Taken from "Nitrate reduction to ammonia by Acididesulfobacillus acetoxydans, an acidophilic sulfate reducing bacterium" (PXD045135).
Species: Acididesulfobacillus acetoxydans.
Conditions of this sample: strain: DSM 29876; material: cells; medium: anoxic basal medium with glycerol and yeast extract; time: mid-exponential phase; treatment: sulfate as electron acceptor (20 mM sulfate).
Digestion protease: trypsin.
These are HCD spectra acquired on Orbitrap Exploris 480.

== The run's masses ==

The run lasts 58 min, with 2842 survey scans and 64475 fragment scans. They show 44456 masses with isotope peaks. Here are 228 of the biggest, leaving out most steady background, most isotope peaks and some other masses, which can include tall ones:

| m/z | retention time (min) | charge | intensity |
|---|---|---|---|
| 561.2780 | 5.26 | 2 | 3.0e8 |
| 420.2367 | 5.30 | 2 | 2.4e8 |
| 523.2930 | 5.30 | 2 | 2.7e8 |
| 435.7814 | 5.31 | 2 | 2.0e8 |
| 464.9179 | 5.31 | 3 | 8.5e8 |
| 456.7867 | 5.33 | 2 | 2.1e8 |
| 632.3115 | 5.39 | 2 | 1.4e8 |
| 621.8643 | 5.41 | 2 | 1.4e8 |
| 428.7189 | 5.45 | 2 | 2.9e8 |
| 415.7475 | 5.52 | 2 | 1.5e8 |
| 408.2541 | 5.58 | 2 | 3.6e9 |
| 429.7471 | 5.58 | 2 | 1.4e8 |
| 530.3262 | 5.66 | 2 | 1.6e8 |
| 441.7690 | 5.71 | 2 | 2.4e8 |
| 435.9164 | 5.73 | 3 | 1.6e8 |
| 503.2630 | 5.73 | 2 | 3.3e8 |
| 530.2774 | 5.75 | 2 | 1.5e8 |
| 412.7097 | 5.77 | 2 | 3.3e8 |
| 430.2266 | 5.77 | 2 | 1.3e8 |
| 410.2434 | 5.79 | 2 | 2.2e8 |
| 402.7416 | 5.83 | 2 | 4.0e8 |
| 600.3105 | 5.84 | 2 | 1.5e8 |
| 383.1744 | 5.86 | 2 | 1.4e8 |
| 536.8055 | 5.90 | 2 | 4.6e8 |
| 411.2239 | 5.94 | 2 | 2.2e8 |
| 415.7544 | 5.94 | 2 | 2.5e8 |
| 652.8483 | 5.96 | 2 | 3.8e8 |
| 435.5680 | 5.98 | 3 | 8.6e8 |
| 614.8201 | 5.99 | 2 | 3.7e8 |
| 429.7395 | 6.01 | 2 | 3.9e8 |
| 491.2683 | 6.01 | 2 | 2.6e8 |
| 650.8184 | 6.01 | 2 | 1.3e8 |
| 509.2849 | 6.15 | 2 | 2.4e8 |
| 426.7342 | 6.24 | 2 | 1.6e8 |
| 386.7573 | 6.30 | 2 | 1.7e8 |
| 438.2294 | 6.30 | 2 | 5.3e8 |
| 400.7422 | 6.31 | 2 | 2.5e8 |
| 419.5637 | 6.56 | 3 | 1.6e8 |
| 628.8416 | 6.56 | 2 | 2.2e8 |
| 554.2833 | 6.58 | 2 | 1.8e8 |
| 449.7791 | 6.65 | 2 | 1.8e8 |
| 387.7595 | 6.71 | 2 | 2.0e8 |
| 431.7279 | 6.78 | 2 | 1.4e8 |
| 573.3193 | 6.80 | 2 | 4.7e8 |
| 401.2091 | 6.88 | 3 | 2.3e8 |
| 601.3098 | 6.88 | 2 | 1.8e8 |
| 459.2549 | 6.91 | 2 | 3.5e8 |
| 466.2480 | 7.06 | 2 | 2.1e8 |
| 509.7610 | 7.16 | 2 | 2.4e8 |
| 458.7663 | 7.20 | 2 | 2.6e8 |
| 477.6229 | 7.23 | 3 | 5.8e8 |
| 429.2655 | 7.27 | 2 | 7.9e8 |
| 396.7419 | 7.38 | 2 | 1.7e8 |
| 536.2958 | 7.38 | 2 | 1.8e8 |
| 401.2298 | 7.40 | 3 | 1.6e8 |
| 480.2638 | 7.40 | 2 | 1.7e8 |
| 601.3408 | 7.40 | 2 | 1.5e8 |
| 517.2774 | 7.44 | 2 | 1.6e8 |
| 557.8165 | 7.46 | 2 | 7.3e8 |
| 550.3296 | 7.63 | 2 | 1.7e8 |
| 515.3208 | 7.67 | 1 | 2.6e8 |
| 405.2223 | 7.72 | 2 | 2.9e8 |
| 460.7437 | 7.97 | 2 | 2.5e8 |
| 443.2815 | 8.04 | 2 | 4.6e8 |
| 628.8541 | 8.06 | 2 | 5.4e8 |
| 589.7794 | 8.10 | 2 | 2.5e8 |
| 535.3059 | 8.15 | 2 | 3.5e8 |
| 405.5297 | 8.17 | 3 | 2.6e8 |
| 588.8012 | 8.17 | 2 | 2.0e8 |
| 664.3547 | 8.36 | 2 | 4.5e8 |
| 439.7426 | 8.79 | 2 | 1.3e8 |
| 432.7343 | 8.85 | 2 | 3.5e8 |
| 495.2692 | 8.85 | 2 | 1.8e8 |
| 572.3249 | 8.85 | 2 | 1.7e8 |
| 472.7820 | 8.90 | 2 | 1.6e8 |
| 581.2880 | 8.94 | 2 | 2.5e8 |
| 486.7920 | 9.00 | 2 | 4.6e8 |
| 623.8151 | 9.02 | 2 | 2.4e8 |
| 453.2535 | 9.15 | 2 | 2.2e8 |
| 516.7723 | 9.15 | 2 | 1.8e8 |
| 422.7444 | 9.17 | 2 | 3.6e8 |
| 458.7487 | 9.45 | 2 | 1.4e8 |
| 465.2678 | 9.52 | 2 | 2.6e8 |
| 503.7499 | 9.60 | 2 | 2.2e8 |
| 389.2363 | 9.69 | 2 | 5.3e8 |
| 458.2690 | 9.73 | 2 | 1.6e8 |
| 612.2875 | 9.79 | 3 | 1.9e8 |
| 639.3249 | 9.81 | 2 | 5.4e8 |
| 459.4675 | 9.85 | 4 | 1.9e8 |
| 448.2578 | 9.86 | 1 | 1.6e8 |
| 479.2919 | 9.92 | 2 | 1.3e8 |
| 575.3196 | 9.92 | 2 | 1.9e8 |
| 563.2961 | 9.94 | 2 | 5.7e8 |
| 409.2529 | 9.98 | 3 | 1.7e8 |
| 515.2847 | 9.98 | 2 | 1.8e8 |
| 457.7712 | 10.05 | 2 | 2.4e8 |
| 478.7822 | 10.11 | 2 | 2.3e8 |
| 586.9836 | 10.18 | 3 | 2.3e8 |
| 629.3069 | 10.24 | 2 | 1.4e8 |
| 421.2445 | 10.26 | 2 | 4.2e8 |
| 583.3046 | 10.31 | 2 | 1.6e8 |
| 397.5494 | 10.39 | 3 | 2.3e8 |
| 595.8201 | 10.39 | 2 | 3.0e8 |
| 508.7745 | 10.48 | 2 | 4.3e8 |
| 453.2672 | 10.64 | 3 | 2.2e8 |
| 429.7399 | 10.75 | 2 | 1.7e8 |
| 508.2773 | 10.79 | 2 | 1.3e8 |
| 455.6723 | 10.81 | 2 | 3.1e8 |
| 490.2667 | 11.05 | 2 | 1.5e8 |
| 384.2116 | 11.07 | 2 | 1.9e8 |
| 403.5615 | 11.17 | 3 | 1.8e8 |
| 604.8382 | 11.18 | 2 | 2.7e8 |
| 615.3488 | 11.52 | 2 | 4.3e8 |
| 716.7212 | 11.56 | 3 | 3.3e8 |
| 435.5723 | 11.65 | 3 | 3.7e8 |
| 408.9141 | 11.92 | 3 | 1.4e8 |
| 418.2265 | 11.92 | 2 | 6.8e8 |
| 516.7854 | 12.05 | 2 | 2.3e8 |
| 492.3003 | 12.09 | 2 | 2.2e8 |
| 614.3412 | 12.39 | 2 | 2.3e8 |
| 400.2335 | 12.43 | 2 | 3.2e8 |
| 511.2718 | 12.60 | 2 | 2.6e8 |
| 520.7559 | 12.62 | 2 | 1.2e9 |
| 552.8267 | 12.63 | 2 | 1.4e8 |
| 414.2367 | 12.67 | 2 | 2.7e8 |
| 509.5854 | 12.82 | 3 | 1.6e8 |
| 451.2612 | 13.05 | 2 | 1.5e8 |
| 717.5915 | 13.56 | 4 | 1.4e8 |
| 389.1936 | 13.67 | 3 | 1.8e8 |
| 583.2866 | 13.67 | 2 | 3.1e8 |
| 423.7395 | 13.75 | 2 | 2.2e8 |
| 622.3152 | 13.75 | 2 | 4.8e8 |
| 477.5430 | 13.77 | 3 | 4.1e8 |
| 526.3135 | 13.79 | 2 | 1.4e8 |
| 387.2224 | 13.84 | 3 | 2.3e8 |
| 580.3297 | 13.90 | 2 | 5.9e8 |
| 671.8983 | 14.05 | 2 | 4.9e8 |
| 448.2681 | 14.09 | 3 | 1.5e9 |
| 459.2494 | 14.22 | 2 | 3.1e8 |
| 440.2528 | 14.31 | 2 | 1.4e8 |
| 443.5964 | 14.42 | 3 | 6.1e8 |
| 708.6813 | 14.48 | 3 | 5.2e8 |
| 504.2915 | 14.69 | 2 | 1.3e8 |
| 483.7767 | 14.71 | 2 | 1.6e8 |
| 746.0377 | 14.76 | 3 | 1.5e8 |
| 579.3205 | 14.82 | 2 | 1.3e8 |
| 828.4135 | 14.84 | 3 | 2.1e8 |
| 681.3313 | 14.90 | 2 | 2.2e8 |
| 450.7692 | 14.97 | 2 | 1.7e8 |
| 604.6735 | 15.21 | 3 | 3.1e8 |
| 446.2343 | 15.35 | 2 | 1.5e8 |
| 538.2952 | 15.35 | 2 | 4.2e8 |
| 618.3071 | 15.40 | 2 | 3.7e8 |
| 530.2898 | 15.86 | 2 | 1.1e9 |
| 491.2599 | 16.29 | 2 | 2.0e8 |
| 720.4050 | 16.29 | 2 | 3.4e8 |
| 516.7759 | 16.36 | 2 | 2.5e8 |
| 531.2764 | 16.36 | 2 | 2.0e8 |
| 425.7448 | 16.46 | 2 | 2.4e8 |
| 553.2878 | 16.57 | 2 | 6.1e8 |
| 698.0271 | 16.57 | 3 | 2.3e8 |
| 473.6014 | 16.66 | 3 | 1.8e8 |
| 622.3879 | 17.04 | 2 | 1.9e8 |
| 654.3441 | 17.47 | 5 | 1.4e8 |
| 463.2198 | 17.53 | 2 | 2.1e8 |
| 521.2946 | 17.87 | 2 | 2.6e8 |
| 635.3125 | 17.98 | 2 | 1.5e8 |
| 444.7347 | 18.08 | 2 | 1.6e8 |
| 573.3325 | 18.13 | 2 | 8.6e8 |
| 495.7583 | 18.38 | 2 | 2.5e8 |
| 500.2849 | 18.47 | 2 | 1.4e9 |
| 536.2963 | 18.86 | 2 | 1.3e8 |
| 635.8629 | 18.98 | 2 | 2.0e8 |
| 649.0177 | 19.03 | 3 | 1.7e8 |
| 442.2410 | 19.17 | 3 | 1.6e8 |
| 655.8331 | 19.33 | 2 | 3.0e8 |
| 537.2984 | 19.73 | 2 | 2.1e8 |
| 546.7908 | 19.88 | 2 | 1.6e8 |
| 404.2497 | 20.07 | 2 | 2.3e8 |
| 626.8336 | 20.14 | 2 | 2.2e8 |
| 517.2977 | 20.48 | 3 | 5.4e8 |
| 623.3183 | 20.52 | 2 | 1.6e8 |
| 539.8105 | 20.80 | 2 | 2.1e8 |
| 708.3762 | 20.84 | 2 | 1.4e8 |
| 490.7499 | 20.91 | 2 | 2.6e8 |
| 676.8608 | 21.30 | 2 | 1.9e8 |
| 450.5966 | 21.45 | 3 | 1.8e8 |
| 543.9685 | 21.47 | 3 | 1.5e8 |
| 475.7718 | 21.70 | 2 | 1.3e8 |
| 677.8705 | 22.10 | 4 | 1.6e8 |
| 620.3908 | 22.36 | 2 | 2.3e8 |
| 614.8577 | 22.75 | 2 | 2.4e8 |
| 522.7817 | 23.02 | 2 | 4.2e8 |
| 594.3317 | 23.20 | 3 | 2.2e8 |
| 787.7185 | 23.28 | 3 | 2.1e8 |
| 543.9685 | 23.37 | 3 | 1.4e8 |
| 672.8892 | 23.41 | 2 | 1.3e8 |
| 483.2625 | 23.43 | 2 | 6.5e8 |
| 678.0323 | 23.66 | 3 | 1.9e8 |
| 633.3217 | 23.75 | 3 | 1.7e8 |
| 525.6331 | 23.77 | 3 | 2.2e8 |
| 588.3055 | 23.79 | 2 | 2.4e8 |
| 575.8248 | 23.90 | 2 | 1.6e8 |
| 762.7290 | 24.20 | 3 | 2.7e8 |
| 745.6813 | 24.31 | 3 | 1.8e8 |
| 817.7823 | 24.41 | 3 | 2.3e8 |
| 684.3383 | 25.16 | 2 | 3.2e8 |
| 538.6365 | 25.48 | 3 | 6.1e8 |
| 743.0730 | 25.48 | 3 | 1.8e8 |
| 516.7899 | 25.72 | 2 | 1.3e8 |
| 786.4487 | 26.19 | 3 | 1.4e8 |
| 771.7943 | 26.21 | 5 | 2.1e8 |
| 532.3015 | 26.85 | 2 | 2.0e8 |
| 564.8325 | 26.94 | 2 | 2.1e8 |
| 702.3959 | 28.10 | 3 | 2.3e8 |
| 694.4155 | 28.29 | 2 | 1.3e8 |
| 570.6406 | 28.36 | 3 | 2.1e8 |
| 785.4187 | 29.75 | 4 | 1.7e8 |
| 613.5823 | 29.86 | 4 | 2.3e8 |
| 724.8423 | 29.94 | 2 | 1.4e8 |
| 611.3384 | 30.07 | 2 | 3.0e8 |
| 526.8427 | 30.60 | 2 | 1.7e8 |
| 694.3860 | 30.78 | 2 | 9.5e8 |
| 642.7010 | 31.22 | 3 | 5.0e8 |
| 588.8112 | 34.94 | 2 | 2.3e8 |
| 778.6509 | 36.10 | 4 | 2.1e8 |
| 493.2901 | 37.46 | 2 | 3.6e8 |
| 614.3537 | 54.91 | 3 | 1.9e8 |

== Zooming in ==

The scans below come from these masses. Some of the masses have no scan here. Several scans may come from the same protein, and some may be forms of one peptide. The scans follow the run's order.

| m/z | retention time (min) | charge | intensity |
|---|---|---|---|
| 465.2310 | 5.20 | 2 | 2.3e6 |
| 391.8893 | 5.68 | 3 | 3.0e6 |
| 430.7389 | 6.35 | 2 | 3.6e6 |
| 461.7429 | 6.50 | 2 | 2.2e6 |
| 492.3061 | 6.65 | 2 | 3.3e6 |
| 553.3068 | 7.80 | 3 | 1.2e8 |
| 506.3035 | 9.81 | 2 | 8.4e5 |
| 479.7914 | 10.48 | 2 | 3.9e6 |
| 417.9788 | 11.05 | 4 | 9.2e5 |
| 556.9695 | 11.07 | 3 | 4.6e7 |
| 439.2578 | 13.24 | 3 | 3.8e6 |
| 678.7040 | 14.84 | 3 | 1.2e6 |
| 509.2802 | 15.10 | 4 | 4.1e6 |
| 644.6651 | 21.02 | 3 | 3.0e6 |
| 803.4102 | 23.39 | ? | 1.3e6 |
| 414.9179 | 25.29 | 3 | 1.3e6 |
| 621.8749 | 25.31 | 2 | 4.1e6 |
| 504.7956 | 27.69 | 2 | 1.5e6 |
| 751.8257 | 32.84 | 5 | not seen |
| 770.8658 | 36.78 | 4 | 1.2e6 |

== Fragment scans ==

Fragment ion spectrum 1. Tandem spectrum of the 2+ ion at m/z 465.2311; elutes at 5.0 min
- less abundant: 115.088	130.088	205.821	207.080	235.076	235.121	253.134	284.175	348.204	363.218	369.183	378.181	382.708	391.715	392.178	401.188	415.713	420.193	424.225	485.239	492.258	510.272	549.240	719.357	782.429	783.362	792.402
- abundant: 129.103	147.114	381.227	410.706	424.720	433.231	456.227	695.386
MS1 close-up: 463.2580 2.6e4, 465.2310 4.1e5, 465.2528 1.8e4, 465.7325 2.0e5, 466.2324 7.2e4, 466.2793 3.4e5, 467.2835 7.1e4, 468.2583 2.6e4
Top candidate: M[Oxidation]SGKEPHK
Match confidence: 0.99
Fragment matches: 129.103: y1-H2O, 130.088: y1-NH3, 147.114: y1, 207.080: a2, 235.076: b2, 235.121: int. PH, 284.175: y2, 348.204: y6²⁺, 363.218: y3-H2O, 381.227: y3, 382.708: y7-H2O²⁺, 391.715: y7²⁺, 392.178: b7²⁺, 420.193: b4, 433.231: p-CH4SO²⁺, 456.227: p-H2O²⁺, 485.239: b5-CH4SO, 492.258: y4-H2O, 510.272: y4, 549.240: b5, 695.386: y6, 719.357: b7-CH4SO, 782.429: y7, 783.362: b7

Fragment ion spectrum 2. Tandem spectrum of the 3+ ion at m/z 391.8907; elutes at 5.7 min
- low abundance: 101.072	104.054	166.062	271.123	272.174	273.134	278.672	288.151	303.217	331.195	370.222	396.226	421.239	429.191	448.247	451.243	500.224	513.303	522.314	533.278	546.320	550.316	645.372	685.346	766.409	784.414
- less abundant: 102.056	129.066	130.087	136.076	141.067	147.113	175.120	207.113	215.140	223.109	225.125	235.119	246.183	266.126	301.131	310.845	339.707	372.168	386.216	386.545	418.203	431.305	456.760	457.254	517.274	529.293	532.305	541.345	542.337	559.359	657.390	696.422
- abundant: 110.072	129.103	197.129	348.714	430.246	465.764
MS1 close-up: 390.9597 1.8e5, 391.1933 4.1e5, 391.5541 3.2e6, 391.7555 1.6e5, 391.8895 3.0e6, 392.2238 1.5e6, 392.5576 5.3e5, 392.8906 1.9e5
Top candidate: MRIQKVNER
Match confidence: 0.90
Could also be: ELAYHQGKVK picked at isotope +1 (confidence 0.05)
Another sequence also explains some of the peaks.
Fragment matches, taking the likeliest candidate: 101.072: Imm-Q, 102.056: Imm-E, 104.054: Imm-M, 175.120: y1, 271.123: b2-NH3, 288.151: b2, 370.222: b6-NH3²⁺, 386.216: p-NH3³⁺, 418.203: y3, 513.303: y8-NH3²⁺, 517.274: y4, 529.293: b4, 645.372: y5, 657.390: b5

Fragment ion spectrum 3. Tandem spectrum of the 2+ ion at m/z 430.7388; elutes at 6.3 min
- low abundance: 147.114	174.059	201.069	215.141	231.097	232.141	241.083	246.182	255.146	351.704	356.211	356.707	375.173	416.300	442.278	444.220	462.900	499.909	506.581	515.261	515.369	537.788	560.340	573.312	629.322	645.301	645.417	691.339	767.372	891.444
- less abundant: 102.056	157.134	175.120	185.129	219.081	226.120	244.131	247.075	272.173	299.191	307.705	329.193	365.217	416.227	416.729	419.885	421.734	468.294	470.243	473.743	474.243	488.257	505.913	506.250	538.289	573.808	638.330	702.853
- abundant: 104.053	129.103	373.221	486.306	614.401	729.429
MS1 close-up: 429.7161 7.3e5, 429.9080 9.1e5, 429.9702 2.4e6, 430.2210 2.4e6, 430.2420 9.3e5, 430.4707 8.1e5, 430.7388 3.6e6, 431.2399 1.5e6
Top candidate: MDKLTPR
Match confidence: 0.99
Fragment matches: 104.053: Imm-M, 175.120: y1, 215.141: int. LT, 219.081: a2, 244.131: int. DK, 247.075: b2, 255.146: y2-NH3, 272.173: y2, 299.191: y5-NH3²⁺, 307.705: y5²⁺, 356.211: y6-H2O²⁺, 356.707: y6-NH3²⁺, 365.217: y6²⁺, 373.221: y3, 375.173: b3, 421.734: p-H2O²⁺, 468.294: y4-H2O, 470.243: b4-H2O, 486.306: y4, 488.257: b4, 614.401: y5, 729.429: y6
Probably co-isolated: RGTEAEEVIRK (3+), giving 147.114: y1, 416.300: y3, 444.220: b4, 515.261: b5, 515.369: y4

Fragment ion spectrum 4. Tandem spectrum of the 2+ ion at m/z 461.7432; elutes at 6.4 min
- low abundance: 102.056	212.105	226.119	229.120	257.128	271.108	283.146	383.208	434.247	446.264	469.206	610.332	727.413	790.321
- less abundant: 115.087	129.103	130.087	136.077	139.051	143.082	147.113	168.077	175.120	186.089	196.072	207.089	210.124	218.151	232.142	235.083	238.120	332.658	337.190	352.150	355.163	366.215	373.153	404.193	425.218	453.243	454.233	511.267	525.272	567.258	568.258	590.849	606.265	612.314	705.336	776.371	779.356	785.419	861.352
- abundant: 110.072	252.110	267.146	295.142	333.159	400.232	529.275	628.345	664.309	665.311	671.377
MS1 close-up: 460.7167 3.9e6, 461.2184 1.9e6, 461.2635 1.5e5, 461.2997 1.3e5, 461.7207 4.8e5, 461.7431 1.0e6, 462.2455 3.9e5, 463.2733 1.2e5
Top candidate: HNPQEVAK
Match confidence: 0.99
Fragment matches: 102.056: Imm-E, 110.072: Imm-H, 129.103: y1-H2O, 130.087: y1-NH3, 147.113: y1, 218.151: y2, 235.083: b2-NH3, 252.110: b2, 355.163: int. PQE, 446.264: y4, 454.233: int. PQEV, 469.206: int. NPQE, 525.272: int. PQEVA, 606.265: b5, 671.377: y6, 705.336: b6, 776.371: b7, 785.419: y7

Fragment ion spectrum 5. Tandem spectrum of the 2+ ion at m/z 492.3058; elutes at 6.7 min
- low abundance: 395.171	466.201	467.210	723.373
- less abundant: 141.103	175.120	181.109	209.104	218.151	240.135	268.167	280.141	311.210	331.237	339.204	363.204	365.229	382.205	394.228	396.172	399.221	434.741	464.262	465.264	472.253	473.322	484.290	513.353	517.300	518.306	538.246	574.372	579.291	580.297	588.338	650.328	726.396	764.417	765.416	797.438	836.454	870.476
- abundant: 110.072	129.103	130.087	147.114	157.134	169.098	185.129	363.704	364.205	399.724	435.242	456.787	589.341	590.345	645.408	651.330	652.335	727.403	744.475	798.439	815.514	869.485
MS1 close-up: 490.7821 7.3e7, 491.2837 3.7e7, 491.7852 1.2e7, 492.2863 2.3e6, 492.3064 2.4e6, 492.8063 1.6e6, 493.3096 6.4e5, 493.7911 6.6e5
Top candidate: APAVATGIKR
Match confidence: 0.99
Fragment matches: 141.103: a2, 169.098: b2, 175.120: y1, 240.135: b3, 268.167: int. PAV, 311.210: a4, 339.204: b4, 456.787: y9²⁺, 473.322: y4, 574.372: y5, 645.408: y6, 744.475: y7, 815.514: y8
Probably co-isolated: IAAHAADLAK (2+), giving 147.114: y1, 185.129: b2, 218.151: y2, 331.237: y3, 464.262: b5, 517.300: y5, 588.338: y6, 650.328: b7

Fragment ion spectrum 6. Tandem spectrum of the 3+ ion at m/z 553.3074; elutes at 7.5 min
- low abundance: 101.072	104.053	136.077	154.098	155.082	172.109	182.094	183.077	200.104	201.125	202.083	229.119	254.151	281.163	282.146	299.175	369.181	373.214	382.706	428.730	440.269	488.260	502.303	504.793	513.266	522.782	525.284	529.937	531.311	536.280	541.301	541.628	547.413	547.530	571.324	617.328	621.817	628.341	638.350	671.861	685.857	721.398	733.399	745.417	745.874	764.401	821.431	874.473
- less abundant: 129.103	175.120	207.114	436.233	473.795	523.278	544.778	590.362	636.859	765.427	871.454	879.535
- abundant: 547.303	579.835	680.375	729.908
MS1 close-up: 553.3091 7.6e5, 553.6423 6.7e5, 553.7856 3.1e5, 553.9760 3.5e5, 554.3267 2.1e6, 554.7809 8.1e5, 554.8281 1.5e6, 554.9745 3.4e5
Top candidate: QAVSNPDRTVSSIKR
Match confidence: 0.99
Fragment matches: 101.072: a1, 172.109: a2, 175.120: y1, 182.094: b2-H2O, 183.077: b2-NH3, 200.104: b2, 201.125: int. TV, 202.083: int. SN, 281.163: b3-H2O, 282.146: b3-NH3, 299.175: b3, 369.181: b4-NH3, 473.795: y8²⁺, 531.311: y9²⁺, 547.303: p-H2O³⁺, 571.324: y10-NH3²⁺, 579.835: y10²⁺, 590.362: y5, 621.817: b12²⁺, 628.341: y11-NH3²⁺, 636.859: y11²⁺, 671.861: y12-NH3²⁺, 680.375: y12²⁺, 721.398: y13-NH3²⁺, 729.908: y13²⁺, 733.399: b14-H2O²⁺, 765.427: y14²⁺

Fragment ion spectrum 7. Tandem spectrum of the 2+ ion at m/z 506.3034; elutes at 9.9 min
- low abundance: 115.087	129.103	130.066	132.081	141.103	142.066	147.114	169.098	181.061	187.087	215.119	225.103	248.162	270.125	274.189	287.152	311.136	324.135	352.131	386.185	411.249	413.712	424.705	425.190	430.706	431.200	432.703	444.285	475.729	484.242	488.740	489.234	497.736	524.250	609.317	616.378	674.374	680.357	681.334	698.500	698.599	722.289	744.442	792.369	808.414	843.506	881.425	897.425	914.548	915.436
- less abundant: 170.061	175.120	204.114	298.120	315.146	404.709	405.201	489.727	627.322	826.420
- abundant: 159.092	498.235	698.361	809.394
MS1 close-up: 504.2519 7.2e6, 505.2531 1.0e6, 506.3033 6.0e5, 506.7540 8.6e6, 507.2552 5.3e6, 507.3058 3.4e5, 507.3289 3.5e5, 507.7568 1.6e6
Top candidate: PAVQEAIRK
Match confidence: 0.65
Fragment matches: 129.103: y1-H2O, 141.103: a2, 147.114: y1, 169.098: b2, 616.378: y5, 744.442: y6, 843.506: y7, 914.548: y8

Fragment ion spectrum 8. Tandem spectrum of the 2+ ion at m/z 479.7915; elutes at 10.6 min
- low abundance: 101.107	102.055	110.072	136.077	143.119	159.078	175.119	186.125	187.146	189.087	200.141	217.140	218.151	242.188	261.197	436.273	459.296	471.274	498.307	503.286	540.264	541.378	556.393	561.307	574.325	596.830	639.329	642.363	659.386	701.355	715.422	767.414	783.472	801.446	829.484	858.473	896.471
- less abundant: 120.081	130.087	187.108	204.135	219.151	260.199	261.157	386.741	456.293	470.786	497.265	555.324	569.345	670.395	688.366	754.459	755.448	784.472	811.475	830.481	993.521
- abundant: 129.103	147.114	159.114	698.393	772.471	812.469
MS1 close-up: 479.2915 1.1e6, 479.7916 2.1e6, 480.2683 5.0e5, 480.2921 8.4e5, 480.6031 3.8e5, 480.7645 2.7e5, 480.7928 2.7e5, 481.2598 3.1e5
Top candidate: SVLRLEGGK
Match confidence: 0.99
Fragment matches: 101.107: Imm-K, 102.055: Imm-E, 129.103: y1-H2O, 130.087: y1-NH3, 147.114: y1, 159.114: a2, 186.125: y2-H2O, 187.108: b2, 204.135: y2, 261.157: y3, 386.741: y7²⁺, 436.273: y8²⁺, 456.293: b4, 470.786: p-H2O²⁺, 471.274: p-NH3²⁺, 503.286: y5, 642.363: y6-NH3, 659.386: y6, 754.459: y7-H2O, 755.448: b7, 772.471: y7, 784.472: a8, 812.469: b8

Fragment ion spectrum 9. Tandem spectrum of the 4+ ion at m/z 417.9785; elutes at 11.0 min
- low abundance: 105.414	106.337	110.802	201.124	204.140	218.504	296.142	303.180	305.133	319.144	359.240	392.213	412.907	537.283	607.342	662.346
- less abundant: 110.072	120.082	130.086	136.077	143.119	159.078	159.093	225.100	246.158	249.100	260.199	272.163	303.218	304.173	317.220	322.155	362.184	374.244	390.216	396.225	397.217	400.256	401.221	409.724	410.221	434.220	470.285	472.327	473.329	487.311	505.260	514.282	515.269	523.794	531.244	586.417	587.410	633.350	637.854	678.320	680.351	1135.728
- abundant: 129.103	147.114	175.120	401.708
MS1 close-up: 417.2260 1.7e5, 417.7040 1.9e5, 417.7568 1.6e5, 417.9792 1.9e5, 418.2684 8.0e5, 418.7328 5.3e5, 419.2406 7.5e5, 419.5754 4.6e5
Top candidate: SHAVDLAKDKVAMQR
Match confidence: 0.99
Fragment matches: 110.072: Imm-H, 175.120: y1, 225.100: b2, 296.142: b3, 303.180: y2, 434.220: y3, 505.260: y4, 523.794: y9²⁺, 637.854: y11²⁺

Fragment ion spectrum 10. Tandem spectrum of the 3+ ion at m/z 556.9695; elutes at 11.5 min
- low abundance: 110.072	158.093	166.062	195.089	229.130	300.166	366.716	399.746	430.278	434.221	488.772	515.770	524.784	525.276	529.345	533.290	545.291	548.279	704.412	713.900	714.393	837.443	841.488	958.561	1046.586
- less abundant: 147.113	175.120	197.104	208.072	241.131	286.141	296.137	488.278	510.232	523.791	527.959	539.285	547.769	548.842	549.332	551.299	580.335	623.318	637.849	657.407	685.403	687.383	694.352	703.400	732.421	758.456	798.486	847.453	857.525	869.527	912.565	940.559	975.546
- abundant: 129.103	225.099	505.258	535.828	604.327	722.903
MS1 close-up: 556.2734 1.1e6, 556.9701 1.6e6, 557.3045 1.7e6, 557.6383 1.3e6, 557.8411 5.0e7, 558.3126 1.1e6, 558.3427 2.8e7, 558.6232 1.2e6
The same neutral mass as scan 9, at another charge. Recurring here: that scan's b2, b3, y1, y3, y4, y9²⁺ and y11²⁺.
Top candidate: SHAVDLAKDKVAMQR
Match confidence: 0.99
Fragment matches: 110.072: Imm-H, 158.093: y1-NH3, 175.120: y1, 197.104: a2, 225.099: b2, 286.141: int. AVD, 296.137: b3, 366.716: y6²⁺, 434.221: y3, 488.278: y8²⁺, 505.258: y4, 510.232: b5, 523.791: y9²⁺, 527.959: y14³⁺, 533.290: b10²⁺, 551.299: p-NH3³⁺, 580.335: y10²⁺, 604.327: y5, 623.318: b6, 637.849: y11²⁺, 687.383: y12²⁺, 694.352: b7, 713.900: y13-H2O²⁺, 714.393: y13-NH3²⁺, 722.903: y13²⁺, 732.421: y6, 847.453: y7, 975.546: y8, 1046.586: y9
Probably co-isolated: TRVTQVLAAR (2+), giving 430.278: y4, 529.345: y5, 657.407: y6, 685.403: b6, 758.456: y7, 798.486: b7, 857.525: y8, 869.527: b8, 940.559: b9

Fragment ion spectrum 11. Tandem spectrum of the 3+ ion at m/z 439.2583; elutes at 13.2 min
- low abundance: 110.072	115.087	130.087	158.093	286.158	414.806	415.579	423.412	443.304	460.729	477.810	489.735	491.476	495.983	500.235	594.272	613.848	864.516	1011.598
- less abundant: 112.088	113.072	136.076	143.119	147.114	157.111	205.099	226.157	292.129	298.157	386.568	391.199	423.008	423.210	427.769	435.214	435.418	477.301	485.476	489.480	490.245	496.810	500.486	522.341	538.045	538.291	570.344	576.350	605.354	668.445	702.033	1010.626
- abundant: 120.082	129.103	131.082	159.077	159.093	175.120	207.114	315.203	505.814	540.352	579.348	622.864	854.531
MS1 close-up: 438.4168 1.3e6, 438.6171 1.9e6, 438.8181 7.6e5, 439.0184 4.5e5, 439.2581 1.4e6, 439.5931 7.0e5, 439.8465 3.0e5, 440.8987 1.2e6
Top candidate: ASFGVWKPKPAK
Match confidence: 0.99
Fragment matches: 120.082: Imm-F, 129.103: y1-H2O, 130.087: y1-NH3, 131.082: a2, 147.114: y1, 159.077: b2, 159.093: Imm-W, 205.099: int. FG, 226.157: int. KP, 286.158: int. VW, 292.129: int. SFG, 315.203: y3, 386.568: y10³⁺, 391.199: int. SFGV, 415.579: y11³⁺, 427.769: y7²⁺, 443.304: y4, 477.301: y8²⁺, 490.245: int. FGVW, 505.814: y9²⁺, 540.352: y5, 579.348: y10²⁺, 622.864: y11²⁺, 668.445: y6, 854.531: y7, 1010.626: y9

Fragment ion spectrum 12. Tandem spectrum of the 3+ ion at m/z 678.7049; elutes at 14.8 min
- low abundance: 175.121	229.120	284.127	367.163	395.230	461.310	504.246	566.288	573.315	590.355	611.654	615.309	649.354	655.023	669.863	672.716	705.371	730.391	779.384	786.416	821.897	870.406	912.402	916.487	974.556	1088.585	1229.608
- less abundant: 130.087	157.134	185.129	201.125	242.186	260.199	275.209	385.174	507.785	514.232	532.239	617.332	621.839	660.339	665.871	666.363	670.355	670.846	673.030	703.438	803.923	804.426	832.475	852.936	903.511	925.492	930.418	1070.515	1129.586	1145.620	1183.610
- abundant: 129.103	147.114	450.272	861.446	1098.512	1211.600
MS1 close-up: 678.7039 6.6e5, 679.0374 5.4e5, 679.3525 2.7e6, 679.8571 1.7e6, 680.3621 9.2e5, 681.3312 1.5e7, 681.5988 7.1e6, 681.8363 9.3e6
Top candidate: ALKDFEGKGNAAELESVKK
Match confidence: 0.99
Fragment matches: 129.103: y1-H2O, 130.087: y1-NH3, 147.114: y1, 157.134: a2, 185.129: b2, 275.209: y2, 461.310: y4, 566.288: b11²⁺, 573.315: y11²⁺, 590.355: y5, 617.332: y17³⁺, 655.023: y18³⁺, 665.871: y13²⁺, 673.030: p-NH3³⁺, 703.438: y6, 730.391: y14²⁺, 803.923: y15²⁺, 804.426: y15²⁺ iso1, 832.475: y7, 852.936: y16-NH3²⁺, 861.446: y16²⁺, 903.511: y8, 916.487: y17-H2O²⁺, 925.492: y17²⁺, 974.556: y9, 1088.585: y10, 1145.620: y11
Probably co-isolated: DIDDVRESPALK (2+), giving 229.120: b2, 260.199: y2, 930.418: b8, 1098.512: b10, 1129.586: y10, 1211.600: b11

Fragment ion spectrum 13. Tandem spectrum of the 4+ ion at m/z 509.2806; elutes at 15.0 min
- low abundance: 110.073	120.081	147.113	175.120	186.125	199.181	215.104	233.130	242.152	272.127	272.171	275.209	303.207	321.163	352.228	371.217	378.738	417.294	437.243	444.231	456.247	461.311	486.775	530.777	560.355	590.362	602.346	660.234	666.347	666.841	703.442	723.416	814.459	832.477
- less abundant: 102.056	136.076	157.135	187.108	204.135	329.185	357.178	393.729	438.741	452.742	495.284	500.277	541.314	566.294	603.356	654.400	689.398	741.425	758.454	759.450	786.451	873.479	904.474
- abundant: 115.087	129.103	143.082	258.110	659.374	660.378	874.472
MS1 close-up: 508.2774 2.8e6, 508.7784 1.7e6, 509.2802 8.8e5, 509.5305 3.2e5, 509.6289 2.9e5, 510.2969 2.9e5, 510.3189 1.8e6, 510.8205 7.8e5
The same neutral mass as scan 12, in a different charge state and at about the same time. Shared peaks include that scan's b11²⁺, y1, y2, y4, y5, y6 and y7.
Top candidate: ALKDFEGKGNAAELESVKK
Match confidence: 0.90
Fragment matches: 102.056: Imm-E, 120.081: Imm-F, 129.103: y1-H2O, 147.113: y1, 157.135: a2, 275.209: y2, 352.228: y6²⁺, 461.311: y4, 530.777: b10²⁺, 566.294: b11²⁺, 590.362: y5, 666.347: b13²⁺, 703.442: y6, 814.459: y7-H2O, 832.477: y7
Probably co-isolated: AADVGADLVGK (2+), giving 143.082: b2, 204.135: y2, 258.110: b3, 303.207: y3, 357.178: b4, 659.374: y7

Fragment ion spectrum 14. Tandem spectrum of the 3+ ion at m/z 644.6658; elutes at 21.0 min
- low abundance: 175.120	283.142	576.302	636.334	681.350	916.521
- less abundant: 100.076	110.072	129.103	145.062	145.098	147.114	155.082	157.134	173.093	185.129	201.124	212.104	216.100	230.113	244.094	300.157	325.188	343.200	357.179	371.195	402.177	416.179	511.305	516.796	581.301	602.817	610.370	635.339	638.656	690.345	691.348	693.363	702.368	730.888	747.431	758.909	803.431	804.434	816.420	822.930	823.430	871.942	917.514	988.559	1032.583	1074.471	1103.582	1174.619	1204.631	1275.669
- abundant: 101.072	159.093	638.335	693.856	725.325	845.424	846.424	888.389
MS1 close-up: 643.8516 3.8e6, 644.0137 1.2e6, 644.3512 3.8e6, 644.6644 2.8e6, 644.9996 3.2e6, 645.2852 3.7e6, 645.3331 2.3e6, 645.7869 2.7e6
Top candidate: ATQDIQAGDWVHVHNLK
Match confidence: 0.99
Fragment matches: 101.072: Imm-Q, 110.072: Imm-H, 129.103: y1-H2O, 145.098: a2, 147.114: y1, 155.082: b2-H2O, 159.093: Imm-W, 173.093: b2, 244.094: int. AGD, 283.142: b3-H2O, 357.179: int. QDI, 416.179: b4, 511.305: y4, 516.796: y8²⁺, 602.817: y10²⁺, 610.370: y5, 638.335: y11²⁺, 638.656: p-H2O³⁺, 693.363: y12-H2O²⁺, 693.856: y12-NH3²⁺, 702.368: y12²⁺, 747.431: y6, 758.909: y13²⁺, 816.420: y14²⁺, 871.942: y15-NH3²⁺, 1032.583: y8, 1204.631: y10, 1275.669: y11
Probably co-isolated: IADALLNSGVADK (2+), giving 185.129: b2, 300.157: b3, 371.195: b4, 576.302: y6, 690.345: y7, 803.431: y8, 916.521: y9

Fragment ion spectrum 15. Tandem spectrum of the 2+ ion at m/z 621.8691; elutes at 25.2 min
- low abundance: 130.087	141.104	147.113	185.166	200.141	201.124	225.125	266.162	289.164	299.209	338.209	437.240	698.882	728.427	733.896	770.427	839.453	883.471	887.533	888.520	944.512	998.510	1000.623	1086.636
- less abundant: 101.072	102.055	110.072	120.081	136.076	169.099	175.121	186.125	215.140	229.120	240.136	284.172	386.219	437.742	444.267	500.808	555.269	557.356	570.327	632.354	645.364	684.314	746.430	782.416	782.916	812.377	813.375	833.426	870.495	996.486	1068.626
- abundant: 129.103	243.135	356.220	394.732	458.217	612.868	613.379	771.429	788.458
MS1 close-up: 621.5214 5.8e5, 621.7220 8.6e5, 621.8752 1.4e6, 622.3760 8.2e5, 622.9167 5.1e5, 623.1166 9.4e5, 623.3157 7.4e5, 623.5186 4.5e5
Top candidate: ELLVPVFRGGR
Match confidence: 0.90
Fragment matches: 102.055: a1, 120.081: Imm-F, 175.121: y1, 215.140: a2, 225.125: b2-H2O, 243.135: b2, 289.164: y3, 338.209: b3-H2O, 356.220: b3, 386.219: y7-NH3²⁺, 394.732: y7²⁺, 444.267: y8²⁺, 500.808: y9²⁺, 557.356: y10²⁺, 612.868: p-H2O²⁺, 771.429: y7-NH3, 788.458: y7, 870.495: y8-NH3, 887.533: y8, 1068.626: b10
Probably co-isolated: RWDPEQVEEEKIPALGTKYYSADIHK (5+), giving 147.113: y1, 284.172: y2, 458.217: b3, 555.269: b4, 684.314: b5, 812.377: b6, 996.486: y8

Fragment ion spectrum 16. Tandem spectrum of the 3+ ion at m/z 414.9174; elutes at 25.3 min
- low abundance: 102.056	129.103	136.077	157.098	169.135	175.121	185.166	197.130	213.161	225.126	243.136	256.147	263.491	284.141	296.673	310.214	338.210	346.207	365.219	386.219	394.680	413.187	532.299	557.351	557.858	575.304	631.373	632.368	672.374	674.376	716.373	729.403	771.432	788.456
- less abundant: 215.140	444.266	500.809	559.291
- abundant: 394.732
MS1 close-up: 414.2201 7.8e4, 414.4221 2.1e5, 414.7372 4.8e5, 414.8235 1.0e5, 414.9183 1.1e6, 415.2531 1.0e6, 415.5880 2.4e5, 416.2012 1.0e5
Same neutral mass as scan 15, in a different charge state and at about the same time. The peaks in common include that scan's b2, y1, y7, y7²⁺, y8²⁺, y9²⁺ and y10²⁺.
Top candidate: ELLVPVFRGGR
Match confidence: 0.99
Fragment matches: 102.056: a1, 169.135: int. VP-CO, 175.121: y1, 185.166: int. LV-CO, 197.130: int. VP, 213.161: int. LV, 215.140: a2, 225.126: b2-H2O, 243.136: b2, 296.673: y5²⁺, 310.214: int. LVP, 338.210: b3-H2O, 346.207: y6²⁺, 386.219: y7-NH3²⁺, 394.732: y7²⁺, 444.266: y8²⁺, 500.809: y9²⁺, 557.351: y10²⁺, 557.858: y10²⁺ iso1, 575.304: y5-NH3, 674.376: y6-NH3, 771.432: y7-NH3, 788.456: y7

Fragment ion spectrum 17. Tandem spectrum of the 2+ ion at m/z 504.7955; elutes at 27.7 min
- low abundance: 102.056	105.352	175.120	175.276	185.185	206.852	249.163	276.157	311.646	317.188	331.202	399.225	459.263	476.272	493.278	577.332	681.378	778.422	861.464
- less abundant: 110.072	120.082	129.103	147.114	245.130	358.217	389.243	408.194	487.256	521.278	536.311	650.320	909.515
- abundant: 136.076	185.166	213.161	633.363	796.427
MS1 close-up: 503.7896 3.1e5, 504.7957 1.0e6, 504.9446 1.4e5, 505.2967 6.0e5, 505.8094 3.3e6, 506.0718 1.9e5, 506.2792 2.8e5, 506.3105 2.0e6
Top candidate: VLYPFIEK
Match confidence: 0.99
Fragment matches: 102.056: Imm-E, 120.082: Imm-F, 129.103: y1-H2O, 136.076: Imm-Y, 147.114: y1, 185.166: a2, 213.161: b2, 245.130: int. PF, 276.157: y2, 317.188: y5²⁺, 358.217: b3-H2O, 389.243: y3, 408.194: int. YPF, 487.256: int. PFIE, 521.278: int. LYPF, 536.311: y4, 633.363: y5, 778.422: y6-H2O, 796.427: y6, 909.515: y7

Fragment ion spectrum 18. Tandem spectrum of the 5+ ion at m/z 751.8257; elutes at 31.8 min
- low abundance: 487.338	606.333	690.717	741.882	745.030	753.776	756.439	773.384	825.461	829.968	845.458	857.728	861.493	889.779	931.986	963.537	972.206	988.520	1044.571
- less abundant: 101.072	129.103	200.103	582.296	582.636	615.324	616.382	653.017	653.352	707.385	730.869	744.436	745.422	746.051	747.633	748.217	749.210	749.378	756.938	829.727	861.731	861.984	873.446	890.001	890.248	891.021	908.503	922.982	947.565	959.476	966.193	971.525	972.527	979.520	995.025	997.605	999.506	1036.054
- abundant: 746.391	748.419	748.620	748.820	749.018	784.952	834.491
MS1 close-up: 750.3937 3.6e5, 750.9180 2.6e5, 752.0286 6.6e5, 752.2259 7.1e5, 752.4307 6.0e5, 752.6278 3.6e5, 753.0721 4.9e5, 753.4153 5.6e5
Top candidate: QALQDAKLSWQDIHQVILVGGSTRVPAVQEAIRK
Match confidence: 0.90
Fragment matches: 101.072: a1, 129.103: y1-H2O, 200.103: b2, 487.338: y4, 616.382: y5, 744.436: y6, 748.217: p-H2O⁵⁺, 748.419: p-NH3⁵⁺, 748.620: p-NH3⁵⁺ iso1, 748.820: p-NH3⁵⁺ iso2, 749.018: p-NH3⁵⁺ iso3, 749.378: b13²⁺, 756.439: y14²⁺, 756.938: y14²⁺ iso1, 784.952: y15²⁺, 825.461: y16-H2O²⁺, 834.491: y16²⁺, 873.446: b15-NH3²⁺, 891.021: y17²⁺, 922.982: b16-NH3²⁺, 947.565: y18²⁺, 971.525: b27³⁺, 979.520: b17-NH3²⁺, 1036.054: b18-NH3²⁺, 1044.571: b18²⁺

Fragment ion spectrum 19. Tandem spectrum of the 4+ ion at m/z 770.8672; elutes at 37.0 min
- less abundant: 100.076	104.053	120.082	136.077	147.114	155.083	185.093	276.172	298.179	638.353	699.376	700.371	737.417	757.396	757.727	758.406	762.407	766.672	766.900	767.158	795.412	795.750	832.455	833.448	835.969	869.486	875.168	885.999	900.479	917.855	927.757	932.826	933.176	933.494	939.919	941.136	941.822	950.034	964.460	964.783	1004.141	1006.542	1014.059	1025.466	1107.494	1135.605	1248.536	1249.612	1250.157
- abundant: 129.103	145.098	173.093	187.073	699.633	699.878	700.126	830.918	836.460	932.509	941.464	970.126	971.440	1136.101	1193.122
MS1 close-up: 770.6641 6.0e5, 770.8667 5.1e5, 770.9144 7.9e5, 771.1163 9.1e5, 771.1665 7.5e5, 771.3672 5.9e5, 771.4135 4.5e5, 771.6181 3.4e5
Top candidate: ATSGNNRLGGDDFDQRVMDYMVSEFKK
Match confidence: 0.60
Fragment matches: 104.053: Imm-M, 120.082: Imm-F, 129.103: y1-H2O, 136.077: Imm-Y, 145.098: a2, 147.114: y1, 155.083: b2-H2O, 173.093: b2, 638.353: y5, 737.417: y6, 766.900: y12²⁺, 830.918: y13²⁺, 970.126: y25³⁺, 1025.466: b19²⁺

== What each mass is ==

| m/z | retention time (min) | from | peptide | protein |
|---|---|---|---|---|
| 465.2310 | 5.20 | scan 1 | M[Oxidation]SGKEPHK | dnaK |
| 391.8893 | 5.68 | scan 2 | MRIQKVNER | Negative regulator of genetic competence (A0A8S0Y094) |
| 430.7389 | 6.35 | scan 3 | MDKLTPR | Uroporphyrinogen decarboxylase (A0A8S0VWI6) |
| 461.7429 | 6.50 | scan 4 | HNPQEVAK | Ketoisovalerate oxidoreductase subunit VorA (A0A8S0XY86) |
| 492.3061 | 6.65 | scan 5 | APAVATGIKR | Ketoisovalerate oxidoreductase subunit VorA (A0A8S0XY86) |
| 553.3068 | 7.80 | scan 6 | QAVSNPDRTVSSIKR | dnaK |
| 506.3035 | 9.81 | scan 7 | PAVQEAIRK (uncertain) | dnaK, if the peptide is right |
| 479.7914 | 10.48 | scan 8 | SVLRLEGGK | Ribosomal RNA small subunit methyltransferase E (A0A8S0X285) |
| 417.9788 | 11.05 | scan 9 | SHAVDLAKDKVAMQR | dnaK |
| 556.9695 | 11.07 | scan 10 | SHAVDLAKDKVAMQR | dnaK |
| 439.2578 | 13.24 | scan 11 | ASFGVWKPKPAK | Negative regulator of genetic competence (A0A8S0Y094) |
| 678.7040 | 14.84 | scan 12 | ALKDFEGKGNAAELESVKK | dnaK |
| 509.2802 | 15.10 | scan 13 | ALKDFEGKGNAAELESVKK | dnaK |
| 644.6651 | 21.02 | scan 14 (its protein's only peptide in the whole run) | ATQDIQAGDWVHVHNLK | SAF domain (A0A8S0Y4K8) (rests on one peptide) |
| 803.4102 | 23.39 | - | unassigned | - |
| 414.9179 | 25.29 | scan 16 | ELLVPVFRGGR | Nicotinate phosphoribosyltransferase (A0A8S0Y237) |
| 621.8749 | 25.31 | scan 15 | ELLVPVFRGGR | Nicotinate phosphoribosyltransferase (A0A8S0Y237) |
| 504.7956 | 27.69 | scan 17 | VLYPFIEK | dnaK |
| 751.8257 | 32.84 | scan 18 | QALQDAKLSWQDIHQVILVGGSTRVPAVQEAIRK | dnaK |
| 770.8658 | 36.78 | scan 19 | ATSGNNRLGGDDFDQRVMDYMVSEFKK (uncertain) | dnaK, if the peptide is right |

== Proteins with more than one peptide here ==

- Scans 1, 6, 9, 10, 12, 13, 17 and 18: 6 peptides of Chaperone protein DnaK (dnaK, A0A8S0WDN3). These scans cover residues 57-71, 218-232, 293-334, 520-538 and 565-572 of its 615 residues. Scans 7 and 19 may belong here too.
- Scans 2 and 11: 2 peptides of Negative regulator of genetic competence (DEACI_0239, A0A8S0Y094). These scans cover residues 1-9 and 189-200 of its 201 residues.
- Scans 4 and 5: 2 peptides of Ketoisovalerate oxidoreductase subunit VorA (DEACI_2535, A0A8S0XY86). These scans cover residues 72-81 and 179-186 of its 249 residues.